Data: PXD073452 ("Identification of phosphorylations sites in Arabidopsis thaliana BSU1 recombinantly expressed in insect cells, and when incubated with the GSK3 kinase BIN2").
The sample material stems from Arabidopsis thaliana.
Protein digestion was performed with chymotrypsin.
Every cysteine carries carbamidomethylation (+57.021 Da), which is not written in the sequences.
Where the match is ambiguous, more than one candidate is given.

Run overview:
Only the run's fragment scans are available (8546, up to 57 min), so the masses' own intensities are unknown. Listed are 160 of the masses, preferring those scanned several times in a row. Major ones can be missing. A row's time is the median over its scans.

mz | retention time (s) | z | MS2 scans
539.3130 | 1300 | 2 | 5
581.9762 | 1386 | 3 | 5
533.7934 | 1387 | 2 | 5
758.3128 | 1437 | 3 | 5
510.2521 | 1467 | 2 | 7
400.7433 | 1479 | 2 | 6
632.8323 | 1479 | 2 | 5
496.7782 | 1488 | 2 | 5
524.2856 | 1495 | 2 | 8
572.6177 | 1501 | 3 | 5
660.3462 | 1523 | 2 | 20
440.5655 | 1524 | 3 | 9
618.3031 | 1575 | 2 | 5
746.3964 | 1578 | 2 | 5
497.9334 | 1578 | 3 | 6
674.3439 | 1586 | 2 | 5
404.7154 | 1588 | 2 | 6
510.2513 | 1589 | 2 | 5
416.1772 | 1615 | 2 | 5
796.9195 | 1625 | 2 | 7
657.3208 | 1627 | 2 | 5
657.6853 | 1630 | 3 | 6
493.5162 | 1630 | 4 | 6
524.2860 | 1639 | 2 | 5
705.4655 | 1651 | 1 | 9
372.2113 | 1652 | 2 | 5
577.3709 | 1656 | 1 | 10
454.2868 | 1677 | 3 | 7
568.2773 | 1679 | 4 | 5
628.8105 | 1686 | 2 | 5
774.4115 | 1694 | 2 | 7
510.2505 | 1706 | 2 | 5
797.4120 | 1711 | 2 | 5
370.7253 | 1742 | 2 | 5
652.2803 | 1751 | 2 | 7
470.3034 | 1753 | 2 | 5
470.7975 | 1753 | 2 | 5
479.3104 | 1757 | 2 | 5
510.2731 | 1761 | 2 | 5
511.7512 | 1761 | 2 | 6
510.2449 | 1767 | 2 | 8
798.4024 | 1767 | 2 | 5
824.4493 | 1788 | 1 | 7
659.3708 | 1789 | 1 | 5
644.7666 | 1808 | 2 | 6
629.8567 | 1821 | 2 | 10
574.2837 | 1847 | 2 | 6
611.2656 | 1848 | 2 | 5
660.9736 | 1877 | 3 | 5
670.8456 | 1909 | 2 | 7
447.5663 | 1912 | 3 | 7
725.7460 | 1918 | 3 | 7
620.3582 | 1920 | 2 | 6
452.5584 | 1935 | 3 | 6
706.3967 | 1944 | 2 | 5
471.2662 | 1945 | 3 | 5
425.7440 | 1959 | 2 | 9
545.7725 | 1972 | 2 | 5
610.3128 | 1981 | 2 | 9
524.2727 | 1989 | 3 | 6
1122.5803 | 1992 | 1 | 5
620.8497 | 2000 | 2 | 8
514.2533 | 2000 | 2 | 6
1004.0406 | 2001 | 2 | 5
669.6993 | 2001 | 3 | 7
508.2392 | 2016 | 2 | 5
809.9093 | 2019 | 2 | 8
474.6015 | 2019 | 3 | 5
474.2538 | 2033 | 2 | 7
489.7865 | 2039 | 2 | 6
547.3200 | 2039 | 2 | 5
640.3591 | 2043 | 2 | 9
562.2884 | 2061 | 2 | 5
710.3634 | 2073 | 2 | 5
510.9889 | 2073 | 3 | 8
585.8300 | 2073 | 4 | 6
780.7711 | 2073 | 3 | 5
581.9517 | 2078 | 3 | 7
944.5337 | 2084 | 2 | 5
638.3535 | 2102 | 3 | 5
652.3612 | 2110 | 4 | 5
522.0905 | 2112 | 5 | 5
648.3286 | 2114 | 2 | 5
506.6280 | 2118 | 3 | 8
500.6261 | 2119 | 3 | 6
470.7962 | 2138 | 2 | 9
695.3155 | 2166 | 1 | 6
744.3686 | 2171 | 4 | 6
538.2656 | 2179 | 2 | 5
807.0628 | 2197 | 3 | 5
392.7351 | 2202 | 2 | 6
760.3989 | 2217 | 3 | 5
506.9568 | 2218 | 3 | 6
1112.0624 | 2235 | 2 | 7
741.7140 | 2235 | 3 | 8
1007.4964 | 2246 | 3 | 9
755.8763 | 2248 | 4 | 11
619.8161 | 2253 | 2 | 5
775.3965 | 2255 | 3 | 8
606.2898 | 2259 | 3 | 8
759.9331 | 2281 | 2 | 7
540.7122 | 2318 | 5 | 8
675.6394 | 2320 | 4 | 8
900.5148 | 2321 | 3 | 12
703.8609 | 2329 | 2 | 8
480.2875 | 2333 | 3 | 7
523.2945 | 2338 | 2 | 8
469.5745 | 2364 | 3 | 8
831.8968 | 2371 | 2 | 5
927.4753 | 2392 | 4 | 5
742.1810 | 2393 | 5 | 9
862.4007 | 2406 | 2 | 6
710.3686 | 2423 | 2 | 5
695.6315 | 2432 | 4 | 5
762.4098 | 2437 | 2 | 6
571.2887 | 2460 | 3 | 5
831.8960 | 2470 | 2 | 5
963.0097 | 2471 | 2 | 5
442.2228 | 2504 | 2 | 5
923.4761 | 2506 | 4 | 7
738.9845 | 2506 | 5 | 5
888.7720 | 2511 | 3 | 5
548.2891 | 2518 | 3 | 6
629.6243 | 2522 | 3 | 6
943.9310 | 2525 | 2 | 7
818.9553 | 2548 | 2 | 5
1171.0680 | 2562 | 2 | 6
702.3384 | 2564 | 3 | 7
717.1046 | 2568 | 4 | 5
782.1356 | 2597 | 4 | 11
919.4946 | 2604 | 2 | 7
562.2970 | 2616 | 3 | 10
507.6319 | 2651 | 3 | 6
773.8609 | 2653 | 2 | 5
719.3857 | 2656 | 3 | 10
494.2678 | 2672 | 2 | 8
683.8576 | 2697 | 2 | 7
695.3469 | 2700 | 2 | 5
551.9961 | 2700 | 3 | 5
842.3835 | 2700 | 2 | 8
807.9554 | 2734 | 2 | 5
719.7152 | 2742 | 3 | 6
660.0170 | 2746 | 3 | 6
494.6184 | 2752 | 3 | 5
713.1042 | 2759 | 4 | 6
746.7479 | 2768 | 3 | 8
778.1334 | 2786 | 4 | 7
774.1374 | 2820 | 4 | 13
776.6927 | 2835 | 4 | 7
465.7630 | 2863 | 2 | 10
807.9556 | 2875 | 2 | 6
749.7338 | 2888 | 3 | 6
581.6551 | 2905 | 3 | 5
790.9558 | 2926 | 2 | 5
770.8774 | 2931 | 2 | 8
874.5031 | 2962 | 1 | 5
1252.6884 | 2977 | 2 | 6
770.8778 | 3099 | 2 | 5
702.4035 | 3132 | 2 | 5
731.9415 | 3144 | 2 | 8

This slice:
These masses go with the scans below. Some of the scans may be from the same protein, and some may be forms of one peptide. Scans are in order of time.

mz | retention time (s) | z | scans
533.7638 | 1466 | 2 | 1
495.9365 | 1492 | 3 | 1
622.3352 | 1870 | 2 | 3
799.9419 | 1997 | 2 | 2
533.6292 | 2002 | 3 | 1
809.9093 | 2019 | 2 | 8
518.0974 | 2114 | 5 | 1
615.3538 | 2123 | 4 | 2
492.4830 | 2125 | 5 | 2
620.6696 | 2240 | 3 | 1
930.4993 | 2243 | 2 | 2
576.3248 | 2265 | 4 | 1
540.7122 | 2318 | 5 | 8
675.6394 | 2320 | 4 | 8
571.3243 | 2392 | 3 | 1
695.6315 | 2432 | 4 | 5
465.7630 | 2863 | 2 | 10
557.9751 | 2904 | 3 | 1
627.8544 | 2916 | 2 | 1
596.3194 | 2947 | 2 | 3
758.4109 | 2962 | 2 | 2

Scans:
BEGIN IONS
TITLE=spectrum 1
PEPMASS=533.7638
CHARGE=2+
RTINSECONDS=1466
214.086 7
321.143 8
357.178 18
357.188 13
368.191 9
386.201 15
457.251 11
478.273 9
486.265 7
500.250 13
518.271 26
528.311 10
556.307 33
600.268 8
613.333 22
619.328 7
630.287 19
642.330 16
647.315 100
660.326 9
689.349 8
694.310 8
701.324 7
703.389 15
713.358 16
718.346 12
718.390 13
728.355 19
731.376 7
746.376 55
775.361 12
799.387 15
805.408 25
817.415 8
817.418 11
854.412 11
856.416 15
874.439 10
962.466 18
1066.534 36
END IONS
Top candidate: NFKQEVAGSS, probability 99%
Annotated peaks: 321.143 y4; 805.408 y8; 518.271 b4; 647.315 b5; 746.376 b6; 817.418 b7; 874.439 b8; 630.287 b5-NH3; 718.390 a6; 357.178 internal-QEV; 368.191 internal-KQE-H2O; 386.201 internal-KQE

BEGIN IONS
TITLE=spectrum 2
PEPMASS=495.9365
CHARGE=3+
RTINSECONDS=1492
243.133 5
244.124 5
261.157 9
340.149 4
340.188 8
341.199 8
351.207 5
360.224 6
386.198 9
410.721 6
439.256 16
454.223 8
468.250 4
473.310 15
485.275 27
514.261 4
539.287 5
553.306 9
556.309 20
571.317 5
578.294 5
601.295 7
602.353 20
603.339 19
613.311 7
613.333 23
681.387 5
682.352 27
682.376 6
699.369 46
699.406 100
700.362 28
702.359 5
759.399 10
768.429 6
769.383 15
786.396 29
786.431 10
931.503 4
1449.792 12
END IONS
Top candidate: KQEVAGSSPELVNK, probability 99%
Annotated peaks: 261.157 y2; 360.224 y3; 473.310 y4; 602.353 y5; 699.406 y6; 786.431 y7; 386.198 b3; 485.275 b4; 556.309 b5; 613.333 b6; 700.362 b7; 681.387 y6-H2O; 682.376 y6-NH3; 341.199 y6-H2O++; 768.429 y7-H2O; 468.250 b4-NH3; 539.287 b5-NH3; 682.352 b7-H2O; 769.383 b8-H2O; 243.133 internal-EL; 340.188 internal-PEL; 439.256 internal-PELV

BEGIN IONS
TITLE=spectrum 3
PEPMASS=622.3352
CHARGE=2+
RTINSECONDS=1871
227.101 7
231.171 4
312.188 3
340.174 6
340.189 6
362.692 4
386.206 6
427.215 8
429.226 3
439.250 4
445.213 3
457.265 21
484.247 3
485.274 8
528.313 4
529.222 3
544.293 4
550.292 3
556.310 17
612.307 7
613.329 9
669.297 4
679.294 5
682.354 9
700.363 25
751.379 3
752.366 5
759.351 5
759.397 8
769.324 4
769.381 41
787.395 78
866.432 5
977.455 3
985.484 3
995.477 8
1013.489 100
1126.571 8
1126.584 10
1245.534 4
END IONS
Compared with scan 2, the neutral mass is about 242.13 Da lighter. Recurring here: that scan's b3, b4, b5, b6 and b7. Shifted by that mass: scan 2's y4 to 231.171 (y2 here), y6 to 457.265 (y4 here), y7 to 544.293 (y5 here).
Top candidate: KQEVAGSSPELV, probability 99%
Annotated peaks: 231.171 y2; 457.265 y4; 544.293 y5; 759.397 y8; 386.206 b3; 485.274 b4; 556.310 b5; 613.329 b6; 700.363 b7; 787.395 b8; 1013.489 b10; 1126.571 b11; 439.250 y4-H2O; 682.354 b7-H2O; 769.381 b8-H2O; 866.432 b9-H2O; 995.477 b10-H2O; 528.313 a5; 227.101 internal-PE; 340.189 internal-PEL

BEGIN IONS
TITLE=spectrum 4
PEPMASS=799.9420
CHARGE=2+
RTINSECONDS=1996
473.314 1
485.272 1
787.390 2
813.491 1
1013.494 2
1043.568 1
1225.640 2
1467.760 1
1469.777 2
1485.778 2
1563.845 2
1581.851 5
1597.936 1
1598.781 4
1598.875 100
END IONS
Relative to scan 3, this peptide measures about 355.21 Da heavier. The peaks in common include that scan's b4, b8 and b10.
Top candidate: KQEVAGSSPELVNKL, probability 90%
Annotated peaks: 473.314 y4; 1043.568 y10; 485.272 b4; 787.390 b8; 1013.494 b10; 1225.640 b12; 1467.760 b14; 1598.875 prec

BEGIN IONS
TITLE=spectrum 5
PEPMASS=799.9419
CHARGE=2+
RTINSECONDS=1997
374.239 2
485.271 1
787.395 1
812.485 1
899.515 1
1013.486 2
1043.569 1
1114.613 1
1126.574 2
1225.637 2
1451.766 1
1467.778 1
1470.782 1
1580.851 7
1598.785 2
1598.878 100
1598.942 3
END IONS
The same precursor as scan 4 and at about the same time. Shared peaks include that scan's b4, b8, b10, b12, b14 and y10.
Top candidate: KQEVAGSSPELVNKL, probability 90%
Annotated peaks: 374.239 y3; 812.485 y7; 899.515 y8; 1043.569 y10; 1114.613 y11; 1470.782 y14; 485.271 b4; 787.395 b8; 1013.486 b10; 1126.574 b11; 1225.637 b12; 1467.778 b14; 1598.878 prec

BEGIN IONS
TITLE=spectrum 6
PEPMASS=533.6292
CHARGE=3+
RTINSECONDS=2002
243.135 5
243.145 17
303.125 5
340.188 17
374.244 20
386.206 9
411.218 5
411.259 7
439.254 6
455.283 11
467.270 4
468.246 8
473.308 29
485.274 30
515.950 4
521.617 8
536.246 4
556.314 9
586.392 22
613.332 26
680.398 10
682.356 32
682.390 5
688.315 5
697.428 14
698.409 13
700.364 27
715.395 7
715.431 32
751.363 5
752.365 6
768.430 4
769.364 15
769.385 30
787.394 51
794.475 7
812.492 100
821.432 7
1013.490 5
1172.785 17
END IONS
Same neutral mass as scan 5, at another charge and at about the same time. Shared peaks include that scan's b4, b8, b10, y3 and y7.
Top candidate: KQEVAGSSPELVNKL, probability 99%
Annotated peaks: 374.244 y3; 473.308 y4; 586.392 y5; 715.431 y6; 812.492 y7; 386.206 b3; 485.274 b4; 556.314 b5; 613.332 b6; 700.364 b7; 787.394 b8; 1013.490 b10; 697.428 y6-H2O; 698.409 y6-NH3; 794.475 y7-H2O; 467.270 b4-H2O; 468.246 b4-NH3; 682.356 b7-H2O; 769.385 b8-H2O; 243.135 internal-EL; 243.145 internal-NK; 340.188 internal-PEL; 439.254 internal-PELV

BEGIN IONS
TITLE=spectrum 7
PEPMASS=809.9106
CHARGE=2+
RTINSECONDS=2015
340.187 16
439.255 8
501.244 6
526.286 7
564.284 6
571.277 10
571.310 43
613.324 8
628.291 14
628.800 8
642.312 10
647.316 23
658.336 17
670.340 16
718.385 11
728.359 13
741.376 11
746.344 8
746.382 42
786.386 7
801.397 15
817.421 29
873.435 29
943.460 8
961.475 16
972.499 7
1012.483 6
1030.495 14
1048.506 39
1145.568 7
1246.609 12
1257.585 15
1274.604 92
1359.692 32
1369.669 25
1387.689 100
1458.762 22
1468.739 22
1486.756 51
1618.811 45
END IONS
Relative to scan 1, this peptide measures about 552.29 Da heavier. Recurring here: scan 1's b5, b6 and b7. Moved by the same mass: scan 1's y4 to 873.435 (y9 here).
Top candidate: NFKQEVAGSSPELVN, probability 99%
Annotated peaks: 571.310 y5; 658.336 y6; 873.435 y9; 972.499 y10; 647.316 b5; 746.382 b6; 817.421 b7; 961.475 b9; 1048.506 b10; 1145.568 b11; 1274.604 b12; 1387.689 b13; 1486.756 b14; 501.244 b4-NH3; 943.460 b9-H2O; 1030.495 b10-H2O; 564.284 b11-H2O++; 1257.585 b12-NH3; 628.800 b12-H2O++; 1369.669 b13-H2O; 1468.739 b14-H2O; 718.385 a6; 1246.609 a12; 1359.692 a13; 1458.762 a14; 801.397 prec-NH3++; 1618.811 prec; 340.187 internal-PEL; 439.255 internal-PELV

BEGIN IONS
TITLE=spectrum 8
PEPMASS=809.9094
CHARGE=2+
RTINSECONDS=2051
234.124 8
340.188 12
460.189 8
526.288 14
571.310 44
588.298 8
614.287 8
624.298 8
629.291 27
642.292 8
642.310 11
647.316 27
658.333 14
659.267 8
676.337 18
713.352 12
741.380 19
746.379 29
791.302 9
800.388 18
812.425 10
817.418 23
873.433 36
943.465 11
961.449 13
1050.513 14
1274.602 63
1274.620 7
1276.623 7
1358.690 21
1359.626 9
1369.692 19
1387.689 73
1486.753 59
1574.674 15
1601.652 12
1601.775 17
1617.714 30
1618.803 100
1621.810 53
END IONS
The same precursor as scan 7. Shared peaks include scan 7's b5, b6, b7, b12, b13, b14, y5 and y9.
Top candidate: NFKQEVAGSSPELVN, probability 99%
Annotated peaks: 571.310 y5; 873.433 y9; 647.316 b5; 746.379 b6; 817.418 b7; 1274.602 b12; 1387.689 b13; 1486.753 b14; 800.388 b7-NH3; 943.465 b9-H2O; 629.291 b12-NH3++; 234.124 a2; 1618.803 prec; 340.188 internal-PEL

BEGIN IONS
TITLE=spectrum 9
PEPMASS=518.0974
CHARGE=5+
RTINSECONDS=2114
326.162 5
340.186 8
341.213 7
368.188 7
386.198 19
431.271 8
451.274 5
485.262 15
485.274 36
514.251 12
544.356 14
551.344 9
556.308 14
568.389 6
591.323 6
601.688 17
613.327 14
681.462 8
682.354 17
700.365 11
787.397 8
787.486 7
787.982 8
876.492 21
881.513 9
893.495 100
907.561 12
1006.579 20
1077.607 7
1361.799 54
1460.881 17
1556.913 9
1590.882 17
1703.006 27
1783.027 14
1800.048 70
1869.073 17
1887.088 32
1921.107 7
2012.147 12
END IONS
Compared with scan 4, the neutral mass is about 987.58 Da heavier. Recurring here: that scan's b4 and b8. Shifted by that mass: that scan's y4 to 1460.881 (y12 here).
Top candidate: KQEVAGSSPELVNKLIPDHIKRQ, probability 99%
Annotated peaks: 431.271 y3; 544.356 y4; 341.213 y5++; 893.495 y7; 1006.579 y8; 1361.799 y11; 1460.881 y12; 787.486 y13++; 1703.006 y14; 1800.048 y15; 1887.088 y16; 386.198 b3; 485.274 b4; 556.308 b5; 613.327 b6; 700.365 b7; 787.397 b8; 1556.913 y13-NH3; 1783.027 y15-NH3; 1869.073 y16-H2O; 368.188 b3-H2O; 682.354 b7-H2O; 340.186 internal-PEL; 591.323 internal-PDHIK; 787.982 y13++ iso1

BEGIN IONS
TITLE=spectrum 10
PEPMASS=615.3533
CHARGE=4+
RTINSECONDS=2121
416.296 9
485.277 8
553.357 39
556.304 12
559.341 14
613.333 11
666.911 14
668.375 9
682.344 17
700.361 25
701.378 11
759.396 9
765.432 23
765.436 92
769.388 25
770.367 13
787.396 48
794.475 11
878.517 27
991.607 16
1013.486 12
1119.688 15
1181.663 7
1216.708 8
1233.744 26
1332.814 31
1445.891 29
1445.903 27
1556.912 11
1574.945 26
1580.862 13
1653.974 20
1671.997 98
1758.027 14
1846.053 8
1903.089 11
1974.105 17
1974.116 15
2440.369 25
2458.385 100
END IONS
Relative to scan 9, this peptide measures about 128.07 Da lighter. Shared peaks include that scan's b4, b5, b6, b7 and b8. Moved by the same mass: scan 9's y4 to 416.296 (y3 here), y7 to 765.436 (y6 here), y8 to 878.517 (y7 here), y11 to 1233.744 (y10 here), y12 to 1332.814 (y11 here).
Top candidate: KQEVAGSSPELVNKLIPDHIKR, probability 99%
Annotated peaks: 416.296 y3; 553.357 y4; 668.375 y5; 765.436 y6; 878.517 y7; 991.607 y8; 1119.688 y9; 1233.744 y10; 1332.814 y11; 666.911 y11++; 1445.891 y12; 1574.945 y13; 1671.997 y14; 1846.053 y16; 1903.089 y17; 1974.116 y18; 485.277 b4; 556.304 b5; 613.333 b6; 700.361 b7; 787.396 b8; 1013.486 b10; 1580.862 b15; 1216.708 y10-NH3; 1556.912 y13-H2O; 1653.974 y14-H2O; 682.344 b7-H2O; 769.388 b8-H2O; 770.367 b8-NH3; 759.396 a8; 2458.385 prec

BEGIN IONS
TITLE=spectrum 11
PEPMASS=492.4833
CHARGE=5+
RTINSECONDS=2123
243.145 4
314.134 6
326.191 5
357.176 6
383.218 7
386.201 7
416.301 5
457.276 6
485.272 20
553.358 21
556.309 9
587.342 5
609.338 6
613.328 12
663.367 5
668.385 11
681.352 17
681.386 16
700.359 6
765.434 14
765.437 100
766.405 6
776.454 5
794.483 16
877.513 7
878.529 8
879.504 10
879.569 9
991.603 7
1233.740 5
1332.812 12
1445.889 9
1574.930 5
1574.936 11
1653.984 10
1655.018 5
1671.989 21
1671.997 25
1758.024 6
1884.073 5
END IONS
Same neutral mass as scan 10, in a different charge state and at about the same time. The peaks in common include that scan's y6, y7, y8, y10, y11, y12, y13 and y14.
Top candidate: KQEVAGSSPELVNKLIPDHIKR, probability 99%
Annotated peaks: 416.301 y3; 553.358 y4; 668.385 y5; 765.437 y6; 383.218 y6++; 878.529 y7; 991.603 y8; 1233.740 y10; 1332.812 y11; 1445.889 y12; 1574.936 y13; 1671.989 y14; 386.201 b3; 485.272 b4; 556.309 b5; 613.328 b6; 700.359 b7; 1653.984 y14-H2O; 457.276 a4; 243.145 internal-NK; 314.134 internal-SPE; 357.176 internal-QEV

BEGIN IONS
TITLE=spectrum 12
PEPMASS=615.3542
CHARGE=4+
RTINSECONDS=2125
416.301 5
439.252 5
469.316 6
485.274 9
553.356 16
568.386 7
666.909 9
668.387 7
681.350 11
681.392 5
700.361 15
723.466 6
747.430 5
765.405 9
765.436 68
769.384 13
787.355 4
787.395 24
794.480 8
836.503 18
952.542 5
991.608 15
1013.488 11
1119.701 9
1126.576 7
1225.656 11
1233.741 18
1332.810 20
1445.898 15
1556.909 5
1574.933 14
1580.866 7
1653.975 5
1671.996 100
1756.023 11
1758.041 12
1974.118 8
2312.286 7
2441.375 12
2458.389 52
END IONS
Same precursor as scan 10 and at about the same time. Recurring here: that scan's y9, y10, y11, y11++, y12, y13, y14 and y18.
Top candidate: KQEVAGSSPELVNKLIPDHIKR, probability 99%
Annotated peaks: 416.301 y3; 553.356 y4; 668.387 y5; 765.436 y6; 991.608 y8; 1119.701 y9; 1233.741 y10; 1332.810 y11; 666.909 y11++; 1445.898 y12; 1574.933 y13; 1671.996 y14; 836.503 y14++; 1974.118 y18; 485.274 b4; 700.361 b7; 787.395 b8; 1013.488 b10; 1126.576 b11; 1225.656 b12; 1580.866 b15; 747.430 y6-H2O; 1556.909 y13-H2O; 1653.975 y14-H2O; 2312.286 y21-H2O; 769.384 b8-H2O; 2458.389 prec; 469.316 internal-NKLI; 681.392 internal-PELVNK

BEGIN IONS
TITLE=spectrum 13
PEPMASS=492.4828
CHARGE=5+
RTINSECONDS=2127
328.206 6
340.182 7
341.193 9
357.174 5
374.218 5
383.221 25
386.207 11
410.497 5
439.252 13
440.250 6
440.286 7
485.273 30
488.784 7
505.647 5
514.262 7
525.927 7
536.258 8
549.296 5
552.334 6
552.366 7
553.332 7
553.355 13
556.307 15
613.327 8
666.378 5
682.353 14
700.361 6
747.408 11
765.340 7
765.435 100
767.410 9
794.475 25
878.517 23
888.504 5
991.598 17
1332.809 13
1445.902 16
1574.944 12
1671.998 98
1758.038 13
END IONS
The same precursor as scan 11 and at about the same time. Shared peaks include scan 11's y6, y6++, y7, y8, y11, y12, y13 and y14.
Top candidate: KQEVAGSSPELVNKLIPDHIKR, probability 99%
Annotated peaks: 553.355 y4; 765.435 y6; 383.221 y6++; 878.517 y7; 991.598 y8; 1332.809 y11; 1445.902 y12; 1574.944 y13; 1671.998 y14; 386.207 b3; 485.273 b4; 556.307 b5; 613.327 b6; 700.361 b7; 374.218 y6-H2O++; 682.353 b7-H2O; 357.174 internal-QEV; 439.252 internal-PELV

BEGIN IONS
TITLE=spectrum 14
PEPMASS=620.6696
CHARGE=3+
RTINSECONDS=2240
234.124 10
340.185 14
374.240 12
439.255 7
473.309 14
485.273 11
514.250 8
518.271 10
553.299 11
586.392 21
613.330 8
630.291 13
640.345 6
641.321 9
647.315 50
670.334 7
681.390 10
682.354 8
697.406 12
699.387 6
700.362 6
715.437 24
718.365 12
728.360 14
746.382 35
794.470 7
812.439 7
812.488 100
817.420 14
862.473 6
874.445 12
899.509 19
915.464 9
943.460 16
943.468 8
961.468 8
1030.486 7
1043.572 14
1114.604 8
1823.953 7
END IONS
Relative to scan 7, the neutral mass is about 241.18 Da heavier. Recurring here: scan 7's b5, b6, b7 and b9. Moved by the same mass: scan 7's y5 to 812.488 (y7 here), y6 to 899.509 (y8 here), y9 to 1114.604 (y11 here).
Top candidate: NFKQEVAGSSPELVNKL, probability 99%
Annotated peaks: 374.240 y3; 473.309 y4; 586.392 y5; 715.437 y6; 812.488 y7; 899.509 y8; 1043.572 y10; 1114.604 y11; 518.271 b4; 647.315 b5; 746.382 b6; 817.420 b7; 874.445 b8; 961.468 b9; 794.470 y7-H2O; 630.291 b5-NH3; 943.460 b9-H2O; 1030.486 b10-H2O; 234.124 a2; 340.185 internal-PEL; 439.255 internal-PELV; 485.273 internal-KQEV; 553.299 internal-PELVN; 681.390 internal-PELVNK

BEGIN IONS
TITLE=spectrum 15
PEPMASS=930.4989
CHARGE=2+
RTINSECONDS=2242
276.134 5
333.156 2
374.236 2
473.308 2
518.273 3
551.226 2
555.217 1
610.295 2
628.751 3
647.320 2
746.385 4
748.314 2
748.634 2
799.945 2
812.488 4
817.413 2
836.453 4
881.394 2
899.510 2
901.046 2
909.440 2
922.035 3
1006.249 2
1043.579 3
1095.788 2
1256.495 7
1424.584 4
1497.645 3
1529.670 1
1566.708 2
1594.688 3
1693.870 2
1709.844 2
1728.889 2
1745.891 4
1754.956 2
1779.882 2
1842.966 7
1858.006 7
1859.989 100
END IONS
The same neutral mass as scan 14, at another charge and at about the same time. The peaks in common include that scan's b5, b6, b7, y3, y4, y7, y8 and y10.
Top candidate: NFKQEVAGSSPELVNKL, probability 90%
Annotated peaks: 374.236 y3; 473.308 y4; 812.488 y7; 899.510 y8; 1043.579 y10; 799.945 y15++; 518.273 b4; 647.320 b5; 746.385 b6; 817.413 b7; 1728.889 b16; 1859.989 prec

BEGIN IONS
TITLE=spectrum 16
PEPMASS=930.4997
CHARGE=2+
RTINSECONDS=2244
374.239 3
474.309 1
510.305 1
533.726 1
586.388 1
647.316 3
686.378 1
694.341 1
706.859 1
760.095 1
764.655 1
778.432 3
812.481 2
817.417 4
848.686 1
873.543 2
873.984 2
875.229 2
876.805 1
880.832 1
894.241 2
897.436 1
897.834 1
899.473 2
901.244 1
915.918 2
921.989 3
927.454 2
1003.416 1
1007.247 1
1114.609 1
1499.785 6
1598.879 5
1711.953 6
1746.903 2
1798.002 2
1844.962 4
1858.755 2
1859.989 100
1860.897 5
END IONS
Same precursor as scan 15 and at about the same time. Recurring here: scan 15's b5, b7, y3 and y7.
Top candidate: NFKQEVAGSSPELVNKL, probability 90%
Annotated peaks: 374.239 y3; 586.388 y5; 812.481 y7; 1114.609 y11; 1598.879 y15; 647.316 b5; 817.417 b7; 694.341 b13++; 921.989 prec-NH3++; 1859.989 prec

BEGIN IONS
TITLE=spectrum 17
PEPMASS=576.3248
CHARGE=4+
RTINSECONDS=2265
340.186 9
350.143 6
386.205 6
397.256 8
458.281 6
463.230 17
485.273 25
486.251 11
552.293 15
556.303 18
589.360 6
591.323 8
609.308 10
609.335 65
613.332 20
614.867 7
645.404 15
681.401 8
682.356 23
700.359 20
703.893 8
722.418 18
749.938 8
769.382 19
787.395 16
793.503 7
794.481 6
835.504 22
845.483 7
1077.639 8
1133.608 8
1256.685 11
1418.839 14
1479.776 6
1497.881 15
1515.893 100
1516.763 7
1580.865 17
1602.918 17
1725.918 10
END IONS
Compared with scan 13, this peptide measures about 156.11 Da lighter. Recurring here: that scan's b3, b4, b5, b6 and b7. Shifted by that mass: scan 13's y4 to 397.256 (y3 here), y6 to 609.335 (y5 here), y7 to 722.418 (y6 here), y8 to 835.504 (y7 here), y13 to 1418.839 (y12 here).
Top candidate: KQEVAGSSPELVNKLIPDHIK, probability 99%
Annotated peaks: 397.256 y3; 609.335 y5; 722.418 y6; 835.504 y7; 1077.639 y9; 645.404 y11++; 1418.839 y12; 1515.893 y13; 1602.918 y14; 845.483 y15++; 386.205 b3; 485.273 b4; 556.303 b5; 613.332 b6; 700.359 b7; 787.395 b8; 1580.865 b15; 591.323 y5-H2O; 1497.881 y13-H2O; 749.938 y13-NH3++; 682.356 b7-H2O; 769.382 b8-H2O; 340.186 internal-PEL; 463.230 internal-IPDH

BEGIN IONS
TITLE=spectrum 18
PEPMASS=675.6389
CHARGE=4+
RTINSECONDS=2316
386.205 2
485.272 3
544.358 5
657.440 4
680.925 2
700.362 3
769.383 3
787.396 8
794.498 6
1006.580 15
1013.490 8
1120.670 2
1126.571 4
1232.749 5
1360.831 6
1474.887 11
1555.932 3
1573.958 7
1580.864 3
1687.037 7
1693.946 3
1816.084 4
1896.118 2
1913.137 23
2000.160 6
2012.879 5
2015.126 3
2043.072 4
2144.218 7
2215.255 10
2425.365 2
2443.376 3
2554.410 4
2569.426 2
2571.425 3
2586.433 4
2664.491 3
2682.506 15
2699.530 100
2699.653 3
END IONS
Relative to scan 9, the neutral mass is about 113.08 Da heavier. Shared peaks include that scan's b3, b4, b7 and b8. Shifted by that mass: scan 9's y3 to 544.358 (y4 here), y4 to 657.440 (y5 here), y7 to 1006.580 (y8 here), y11 to 1474.887 (y12 here), y12 to 1573.958 (y13 here).
Top candidate: KQEVAGSSPELVNKLIPDHIKRQL, probability 99%
Annotated peaks: 544.358 y4; 657.440 y5; 794.498 y6; 1006.580 y8; 1232.749 y10; 1360.831 y11; 680.925 y11++; 1474.887 y12; 1573.958 y13; 1687.037 y14; 1816.084 y15; 1913.137 y16; 2000.160 y17; 2144.218 y19; 2215.255 y20; 2443.376 y22; 2571.425 y23; 386.205 b3; 485.272 b4; 700.362 b7; 787.396 b8; 1013.490 b10; 1126.571 b11; 1580.864 b15; 1693.946 b16; 2043.072 b19; 1555.932 y13-H2O; 1896.118 y16-NH3; 2425.365 y22-H2O; 2554.410 y23-NH3; 769.383 b8-H2O; 2699.530 prec

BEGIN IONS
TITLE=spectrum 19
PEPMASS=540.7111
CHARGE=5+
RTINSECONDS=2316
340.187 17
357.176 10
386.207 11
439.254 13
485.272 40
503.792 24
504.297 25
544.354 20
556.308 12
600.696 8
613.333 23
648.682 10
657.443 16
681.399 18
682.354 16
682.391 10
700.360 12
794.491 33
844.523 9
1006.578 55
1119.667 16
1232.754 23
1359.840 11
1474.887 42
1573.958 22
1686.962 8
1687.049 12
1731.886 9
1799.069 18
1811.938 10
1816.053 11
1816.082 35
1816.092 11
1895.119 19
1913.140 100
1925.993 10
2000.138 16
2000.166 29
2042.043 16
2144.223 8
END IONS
The same neutral mass as scan 18, in a different charge state and at about the same time. Recurring here: that scan's y10, y12, y13, y14, y15, y16, y17 and y19.
Top candidate: KQEVAGSSPELVNKLIPDHIKRQL, probability 99%
Annotated peaks: 544.354 y4; 657.443 y5; 794.491 y6; 1006.578 y8; 503.792 y8++; 1119.667 y9; 1232.754 y10; 1474.887 y12; 1573.958 y13; 1687.049 y14; 1816.082 y15; 1913.140 y16; 2000.166 y17; 2144.223 y19; 386.207 b3; 485.272 b4; 556.308 b5; 613.333 b6; 700.360 b7; 1799.069 y15-NH3; 1895.119 y16-H2O; 682.354 b7-H2O; 340.187 internal-PEL; 357.176 internal-QEV; 439.254 internal-PELV; 681.399 internal-PELVNK; 504.297 y8++ iso1

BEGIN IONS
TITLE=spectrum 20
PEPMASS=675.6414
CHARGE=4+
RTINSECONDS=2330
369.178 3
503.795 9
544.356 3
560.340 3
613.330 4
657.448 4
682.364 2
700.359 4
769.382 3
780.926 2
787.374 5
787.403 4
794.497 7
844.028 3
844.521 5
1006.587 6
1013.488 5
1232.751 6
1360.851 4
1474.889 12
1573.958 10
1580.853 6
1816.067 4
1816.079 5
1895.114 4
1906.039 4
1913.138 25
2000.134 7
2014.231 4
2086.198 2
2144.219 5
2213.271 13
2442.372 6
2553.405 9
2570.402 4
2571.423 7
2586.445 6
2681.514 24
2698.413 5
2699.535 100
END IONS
The same precursor as scan 18 and at about the same time. Recurring here: that scan's y11, y12, y13, y15, y16, y17, y19 and y23.
Top candidate: KQEVAGSSPELVNKLIPDHIKRQL, probability 99%
Annotated peaks: 544.356 y4; 657.448 y5; 794.497 y6; 1006.587 y8; 503.795 y8++; 560.340 y9++; 1232.751 y10; 1360.851 y11; 1474.889 y12; 1573.958 y13; 844.028 y14++; 1816.079 y15; 1913.138 y16; 2000.134 y17; 2144.219 y19; 2571.423 y23; 613.330 b6; 700.359 b7; 787.403 b8; 1013.488 b10; 1580.853 b15; 1906.039 b18; 1895.114 y16-H2O; 2553.405 y23-H2O; 369.178 b3-NH3; 682.364 b7-H2O; 769.382 b8-H2O; 2699.535 prec

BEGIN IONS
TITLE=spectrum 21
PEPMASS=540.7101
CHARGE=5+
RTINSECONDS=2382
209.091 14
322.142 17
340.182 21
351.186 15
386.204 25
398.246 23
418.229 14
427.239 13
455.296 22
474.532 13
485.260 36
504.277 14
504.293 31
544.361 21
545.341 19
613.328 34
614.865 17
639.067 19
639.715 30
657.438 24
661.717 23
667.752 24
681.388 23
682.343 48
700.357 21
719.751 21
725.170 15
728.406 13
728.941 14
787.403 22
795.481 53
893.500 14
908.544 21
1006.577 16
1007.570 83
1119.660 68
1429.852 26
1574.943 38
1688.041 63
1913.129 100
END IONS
The same precursor as scan 19. Recurring here: scan 19's b3, b6, b7, y4, y5, y8, y9 and y16.
Top candidate: KQEVAGSSPELVNKLIPDHIKRQL, probability 90%
Annotated peaks: 544.361 y4; 657.438 y5; 1006.577 y8; 1119.660 y9; 908.544 y15++; 1913.129 y16; 386.204 b3; 613.328 b6; 700.357 b7; 787.403 b8; 728.941 y12-H2O++; 682.343 b7-H2O; 455.296 internal-LVNK; 681.388 internal-PELVNK

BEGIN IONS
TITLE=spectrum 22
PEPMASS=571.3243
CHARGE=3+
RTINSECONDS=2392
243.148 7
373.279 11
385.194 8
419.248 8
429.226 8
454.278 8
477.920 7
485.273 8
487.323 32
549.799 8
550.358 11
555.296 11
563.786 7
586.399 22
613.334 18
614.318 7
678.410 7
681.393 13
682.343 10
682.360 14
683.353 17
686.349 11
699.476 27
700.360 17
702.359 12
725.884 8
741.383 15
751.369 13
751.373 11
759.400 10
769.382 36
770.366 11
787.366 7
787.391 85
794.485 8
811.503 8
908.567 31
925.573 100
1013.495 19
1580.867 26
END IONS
Relative to scan 4, this peptide measures about 113.08 Da heavier. The peaks in common include that scan's b4, b8 and b10. Moved by the same mass: scan 4's b14 to 1580.867 (b15 here), y4 to 586.399 (y5 here).
Top candidate: KQEVAGSSPELVNKLI, probability 99%
Annotated peaks: 373.279 y3; 487.323 y4; 586.399 y5; 699.476 y6; 925.573 y8; 485.273 b4; 613.334 b6; 700.360 b7; 787.391 b8; 1013.495 b10; 563.786 b11++; 1580.867 b15; 811.503 y7-NH3; 454.278 y8-H2O++; 682.360 b7-H2O; 769.382 b8-H2O; 770.366 b8-NH3; 385.194 b8-H2O++; 725.884 b14-NH3++; 759.400 a8; 681.393 internal-PELVNK

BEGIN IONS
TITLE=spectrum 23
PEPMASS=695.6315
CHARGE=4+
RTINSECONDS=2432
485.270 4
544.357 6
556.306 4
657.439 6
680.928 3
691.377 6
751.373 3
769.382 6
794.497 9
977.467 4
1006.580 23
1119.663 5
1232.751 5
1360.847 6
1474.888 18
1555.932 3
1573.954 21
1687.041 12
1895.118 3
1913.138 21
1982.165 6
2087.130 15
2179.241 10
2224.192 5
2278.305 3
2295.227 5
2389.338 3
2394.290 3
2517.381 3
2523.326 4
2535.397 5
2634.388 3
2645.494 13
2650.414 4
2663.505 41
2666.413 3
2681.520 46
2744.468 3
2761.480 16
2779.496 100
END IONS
Against scan 20, this peptide measures about 79.96 Da heavier. The peaks in common include scan 20's y5, y6, y8, y10, y11, y12, y13 and y16. Moved by the same mass: scan 20's y19 to 2224.192.
Top candidate: KQEVAGSS(+79.97)PELVNKLIPDHIKRQL, probability 75% / KQEVAGS(+79.97)SPELVNKLIPDHIKRQL, probability 20%
These differ only in where the modification sits.
Annotated peaks for the first candidate: 544.357 y4; 657.439 y5; 794.497 y6; 1006.580 y8; 1119.663 y9; 1232.751 y10; 1360.847 y11; 680.928 y11++; 1474.888 y12; 1573.954 y13; 1687.041 y14; 1913.138 y16; 2224.192 y19; 2295.227 y20; 2394.290 y21; 2523.326 y22; 485.270 b4; 556.306 b5; 1555.932 y13-H2O; 1895.118 y16-H2O; 1982.165 y17-H3PO4; 2634.388 y23-NH3; 769.382 b8-H3PO4; 691.377 prec-NH3++++; 2779.496 prec

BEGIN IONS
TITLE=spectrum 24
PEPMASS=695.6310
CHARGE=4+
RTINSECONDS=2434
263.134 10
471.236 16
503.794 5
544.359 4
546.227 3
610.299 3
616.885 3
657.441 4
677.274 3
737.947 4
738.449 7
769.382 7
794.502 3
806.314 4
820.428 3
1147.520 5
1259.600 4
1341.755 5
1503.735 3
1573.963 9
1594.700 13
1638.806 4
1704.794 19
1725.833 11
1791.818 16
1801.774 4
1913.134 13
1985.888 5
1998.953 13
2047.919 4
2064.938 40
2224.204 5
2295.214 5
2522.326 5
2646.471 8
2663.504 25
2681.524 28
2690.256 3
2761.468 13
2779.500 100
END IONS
Against scan 20, this peptide measures about 79.96 Da heavier. The peaks in common include that scan's y4, y5, y6, y8++, y13 and y16. Shifted by that mass: scan 20's y19 to 2224.204.
Top candidate: KQEVAGSS(+79.97)PELVNKLIPDHIKRQL, probability 70% / KQEVAGS(+79.97)SPELVNKLIPDHIKRQL, probability 15%
These differ only in where the modification sits.
Annotated peaks for the first candidate: 544.359 y4; 657.441 y5; 794.502 y6; 503.794 y8++; 616.885 y10++; 737.947 y12++; 1573.963 y13; 1913.134 y16; 2224.204 y19; 2295.214 y20; 769.382 b8-H3PO4; 2779.500 prec; 738.449 y12++ iso1

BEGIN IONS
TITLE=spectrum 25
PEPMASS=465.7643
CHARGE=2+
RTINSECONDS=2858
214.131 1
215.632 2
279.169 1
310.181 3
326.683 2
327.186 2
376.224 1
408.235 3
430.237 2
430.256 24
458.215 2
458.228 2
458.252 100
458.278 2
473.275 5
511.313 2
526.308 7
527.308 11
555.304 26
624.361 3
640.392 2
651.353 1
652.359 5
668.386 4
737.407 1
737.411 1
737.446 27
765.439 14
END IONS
Top candidate: GRPFPPLF, probability 99%
Annotated peaks: 279.169 y2; 376.224 y3; 473.275 y4; 214.131 b2; 458.252 b4; 555.304 b5; 652.359 b6; 326.683 b6++; 765.439 b7; 430.256 a4; 527.308 a5; 624.361 a6; 737.446 a7

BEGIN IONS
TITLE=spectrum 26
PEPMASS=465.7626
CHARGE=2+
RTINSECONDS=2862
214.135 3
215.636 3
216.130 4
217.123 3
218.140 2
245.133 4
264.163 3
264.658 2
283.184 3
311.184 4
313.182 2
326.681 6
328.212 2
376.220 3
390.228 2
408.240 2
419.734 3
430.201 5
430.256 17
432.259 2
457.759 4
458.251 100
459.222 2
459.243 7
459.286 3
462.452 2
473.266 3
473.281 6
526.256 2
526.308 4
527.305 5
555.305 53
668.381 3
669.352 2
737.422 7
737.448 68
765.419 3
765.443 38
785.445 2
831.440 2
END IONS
The same precursor as scan 25 and at about the same time. The peaks in common include scan 25's b4, b5, b6++, b7, y3 and y4.
Top candidate: GRPFPPLF, probability 99%
Annotated peaks: 376.220 y3; 473.281 y4; 311.184 b3; 458.251 b4; 555.305 b5; 326.681 b6++; 765.443 b7; 283.184 a3; 430.256 a4; 737.448 a7

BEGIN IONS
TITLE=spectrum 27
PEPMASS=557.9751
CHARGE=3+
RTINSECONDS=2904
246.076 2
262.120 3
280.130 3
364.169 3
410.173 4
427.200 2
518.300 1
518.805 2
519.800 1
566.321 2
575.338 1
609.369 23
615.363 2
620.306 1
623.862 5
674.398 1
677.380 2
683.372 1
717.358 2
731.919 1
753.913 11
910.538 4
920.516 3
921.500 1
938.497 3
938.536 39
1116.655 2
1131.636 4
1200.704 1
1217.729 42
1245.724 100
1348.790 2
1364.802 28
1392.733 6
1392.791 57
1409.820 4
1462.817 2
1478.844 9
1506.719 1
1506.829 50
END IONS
Top candidate: RLPNGRPFPPLFNF, probability 90%
Annotated peaks: 280.130 y2; 427.200 y3; 938.536 b8; 518.300 b9++; 1245.724 b11; 1392.791 b12; 1506.829 b13; 753.913 b13++; 262.120 y2-H2O; 410.173 y3-NH3; 620.306 y5-NH3; 717.358 y6-NH3; 677.380 b6-NH3; 920.516 b8-H2O; 921.500 b8-NH3; 910.538 a8; 1217.729 a11; 1364.802 a12; 1478.844 a13; 518.805 b9++ iso1

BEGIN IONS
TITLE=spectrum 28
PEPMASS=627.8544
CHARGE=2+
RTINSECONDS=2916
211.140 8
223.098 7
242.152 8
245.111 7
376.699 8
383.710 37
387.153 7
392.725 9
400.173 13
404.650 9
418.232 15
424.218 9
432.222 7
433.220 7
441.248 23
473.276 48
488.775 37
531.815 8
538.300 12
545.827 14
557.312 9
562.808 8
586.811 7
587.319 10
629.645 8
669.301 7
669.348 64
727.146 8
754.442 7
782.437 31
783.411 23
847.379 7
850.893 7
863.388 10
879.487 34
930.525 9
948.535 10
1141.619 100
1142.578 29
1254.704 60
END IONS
Against scan 25, this peptide measures about 324.18 Da heavier. Shared peaks include scan 25's y4. Moved by the same mass, divided by the ion's charge: that scan's b2 to 538.300 (b5 here), b4 to 782.437 (b7 here), b5 to 879.487 (b8 here), b6++ to 488.775 (b9++ here).
Top candidate: LPNGRPFPPLF, probability 99%
Annotated peaks: 473.276 y4; 930.525 y8; 1141.619 y10; 211.140 b2; 538.300 b5; 782.437 b7; 879.487 b8; 488.775 b9++; 562.808 y10-NH3++; 754.442 a7; 1254.704 prec; 669.348 internal-PNGRPF

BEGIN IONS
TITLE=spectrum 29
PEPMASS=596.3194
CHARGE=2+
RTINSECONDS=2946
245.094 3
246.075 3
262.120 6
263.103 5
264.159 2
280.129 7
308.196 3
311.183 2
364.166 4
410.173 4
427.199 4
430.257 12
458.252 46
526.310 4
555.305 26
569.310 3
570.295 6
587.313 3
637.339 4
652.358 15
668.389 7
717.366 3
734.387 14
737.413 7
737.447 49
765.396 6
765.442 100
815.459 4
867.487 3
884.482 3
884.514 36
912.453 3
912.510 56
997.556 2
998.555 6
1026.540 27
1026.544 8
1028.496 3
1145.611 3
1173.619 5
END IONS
Relative to scan 25, this peptide measures about 261.11 Da heavier. The peaks in common include that scan's b4, b5, b6 and b7. Shifted by that mass: scan 25's y3 to 637.339 (y5 here), y4 to 734.387 (y6 here).
Top candidate: GRPFPPLFNF, probability 99%
Annotated peaks: 280.129 y2; 427.199 y3; 637.339 y5; 734.387 y6; 311.183 b3; 458.252 b4; 555.305 b5; 652.358 b6; 765.442 b7; 912.510 b8; 1026.544 b9; 262.120 y2-H2O; 263.103 y2-NH3; 410.173 y3-NH3; 717.366 y6-NH3; 430.257 a4; 737.447 a7; 884.514 a8; 998.555 a9; 587.313 prec-H2O++; 308.196 internal-PPL; 569.310 internal-PPLFN

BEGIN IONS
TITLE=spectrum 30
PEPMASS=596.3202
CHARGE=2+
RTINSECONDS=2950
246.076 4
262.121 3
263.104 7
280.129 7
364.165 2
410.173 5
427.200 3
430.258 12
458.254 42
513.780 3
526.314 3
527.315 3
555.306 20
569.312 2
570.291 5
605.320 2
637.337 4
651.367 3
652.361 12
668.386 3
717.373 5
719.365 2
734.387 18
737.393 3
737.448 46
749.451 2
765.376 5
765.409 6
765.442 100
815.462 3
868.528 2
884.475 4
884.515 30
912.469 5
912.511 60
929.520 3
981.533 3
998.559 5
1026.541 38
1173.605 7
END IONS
The same precursor as scan 29 and at about the same time. Recurring here: that scan's b5, b6, b7, b8, y2, y3, y5 and y6.
Top candidate: GRPFPPLFNF, probability 99%
Annotated peaks: 280.129 y2; 427.200 y3; 637.337 y5; 734.387 y6; 458.254 b4; 555.306 b5; 652.361 b6; 765.442 b7; 912.511 b8; 513.780 b9++; 262.121 y2-H2O; 263.104 y2-NH3; 410.173 y3-NH3; 430.258 a4; 737.448 a7; 884.515 a8; 569.312 internal-PPLFN

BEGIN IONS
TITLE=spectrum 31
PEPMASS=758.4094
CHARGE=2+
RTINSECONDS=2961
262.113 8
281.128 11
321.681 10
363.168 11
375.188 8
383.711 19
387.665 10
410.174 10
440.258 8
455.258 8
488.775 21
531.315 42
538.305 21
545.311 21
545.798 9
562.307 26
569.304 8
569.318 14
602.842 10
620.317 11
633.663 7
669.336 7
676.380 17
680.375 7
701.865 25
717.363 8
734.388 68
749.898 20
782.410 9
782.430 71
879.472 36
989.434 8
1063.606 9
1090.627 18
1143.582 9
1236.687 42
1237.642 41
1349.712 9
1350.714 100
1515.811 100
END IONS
Relative to scan 27, this peptide measures about 156.10 Da lighter. Shifted by that mass: scan 27's b8 to 782.430 (b7 here), b12 to 1236.687 (b11 here), b13 to 1350.714 (b12 here).
Top candidate: LPNGRPFPPLFNF, probability 99%
Annotated peaks: 734.388 y6; 701.865 y12++; 538.305 b5; 782.430 b7; 879.472 b8; 488.775 b9++; 545.311 b10++; 1236.687 b11; 1350.714 b12; 410.174 y3-NH3; 620.317 y5-NH3; 717.363 y6-NH3; 749.898 prec-NH3++; 1515.811 prec; 569.304 internal-PPLFN

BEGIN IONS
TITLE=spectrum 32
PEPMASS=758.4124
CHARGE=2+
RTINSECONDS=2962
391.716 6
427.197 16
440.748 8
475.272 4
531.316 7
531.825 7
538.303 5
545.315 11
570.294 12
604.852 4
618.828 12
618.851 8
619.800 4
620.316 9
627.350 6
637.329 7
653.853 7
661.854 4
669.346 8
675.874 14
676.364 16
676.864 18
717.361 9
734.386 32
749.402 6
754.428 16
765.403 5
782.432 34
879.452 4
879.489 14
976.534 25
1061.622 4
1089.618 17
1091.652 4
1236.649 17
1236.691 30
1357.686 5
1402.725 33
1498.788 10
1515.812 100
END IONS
The same precursor as scan 31 and at about the same time. Recurring here: that scan's b5, b7, b8, b10++, b11 and y6.
Top candidate: LPNGRPFPPLFNF, probability 99%
Annotated peaks: 427.197 y3; 637.329 y5; 734.386 y6; 1402.725 y12; 538.303 b5; 782.432 b7; 391.716 b7++; 879.489 b8; 976.534 b9; 1089.618 b10; 545.315 b10++; 1236.691 b11; 618.851 b11++; 675.874 b12++; 620.316 y5-NH3; 717.361 y6-NH3; 765.403 b7-NH3; 1061.622 a10; 749.402 prec-H2O++; 1515.812 prec; 669.346 internal-PNGRPF

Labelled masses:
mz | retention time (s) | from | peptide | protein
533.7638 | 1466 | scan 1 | NFKQEVAGSS | ASK7
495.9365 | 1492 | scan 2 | KQEVAGSSPELVNK | ASK7
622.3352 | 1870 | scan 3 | KQEVAGSSPELV | ASK7
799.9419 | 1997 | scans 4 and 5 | KQEVAGSSPELVNKL | ASK7
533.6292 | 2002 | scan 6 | KQEVAGSSPELVNKL | ASK7
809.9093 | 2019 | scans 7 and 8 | NFKQEVAGSSPELVN | ASK7
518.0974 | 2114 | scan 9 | KQEVAGSSPELVNKLIPDHIKRQ | ASK7
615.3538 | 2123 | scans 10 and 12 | KQEVAGSSPELVNKLIPDHIKR | ASK7
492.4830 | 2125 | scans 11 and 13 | KQEVAGSSPELVNKLIPDHIKR | ASK7
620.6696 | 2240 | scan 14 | NFKQEVAGSSPELVNKL | ASK7
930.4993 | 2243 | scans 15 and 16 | NFKQEVAGSSPELVNKL | ASK7
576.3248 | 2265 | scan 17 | KQEVAGSSPELVNKLIPDHIK | ASK7
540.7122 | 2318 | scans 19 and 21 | KQEVAGSSPELVNKLIPDHIKRQL | ASK7
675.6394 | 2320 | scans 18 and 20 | KQEVAGSSPELVNKLIPDHIKRQL | ASK7
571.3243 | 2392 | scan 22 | KQEVAGSSPELVNKLI | ASK7
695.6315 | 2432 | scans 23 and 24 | KQEVAGSS(+79.97)PELVNKLIPDHIKRQL (site uncertain) | ASK7
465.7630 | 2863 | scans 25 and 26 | GRPFPPLF | ASK7
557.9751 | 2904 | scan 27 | RLPNGRPFPPLFNF | ASK7
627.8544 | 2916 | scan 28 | LPNGRPFPPLF | ASK7
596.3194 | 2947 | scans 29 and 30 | GRPFPPLFNF | ASK7
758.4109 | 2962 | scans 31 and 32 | LPNGRPFPPLFNF | ASK7

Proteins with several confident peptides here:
- Scans 1, 2, 3, 4, 5, 6, 7, 8, 9, 10, 11, 12, 13, 14, 15, 16, 17, 18, 19, 20, 21, 22, 23, 24, 25, 26, 27, 28, 29, 30, 31 and 32: 16 peptides of Shaggy-related protein kinase eta (ASK7, Q39011). These scans cover residues 333-370 of its 380 residues.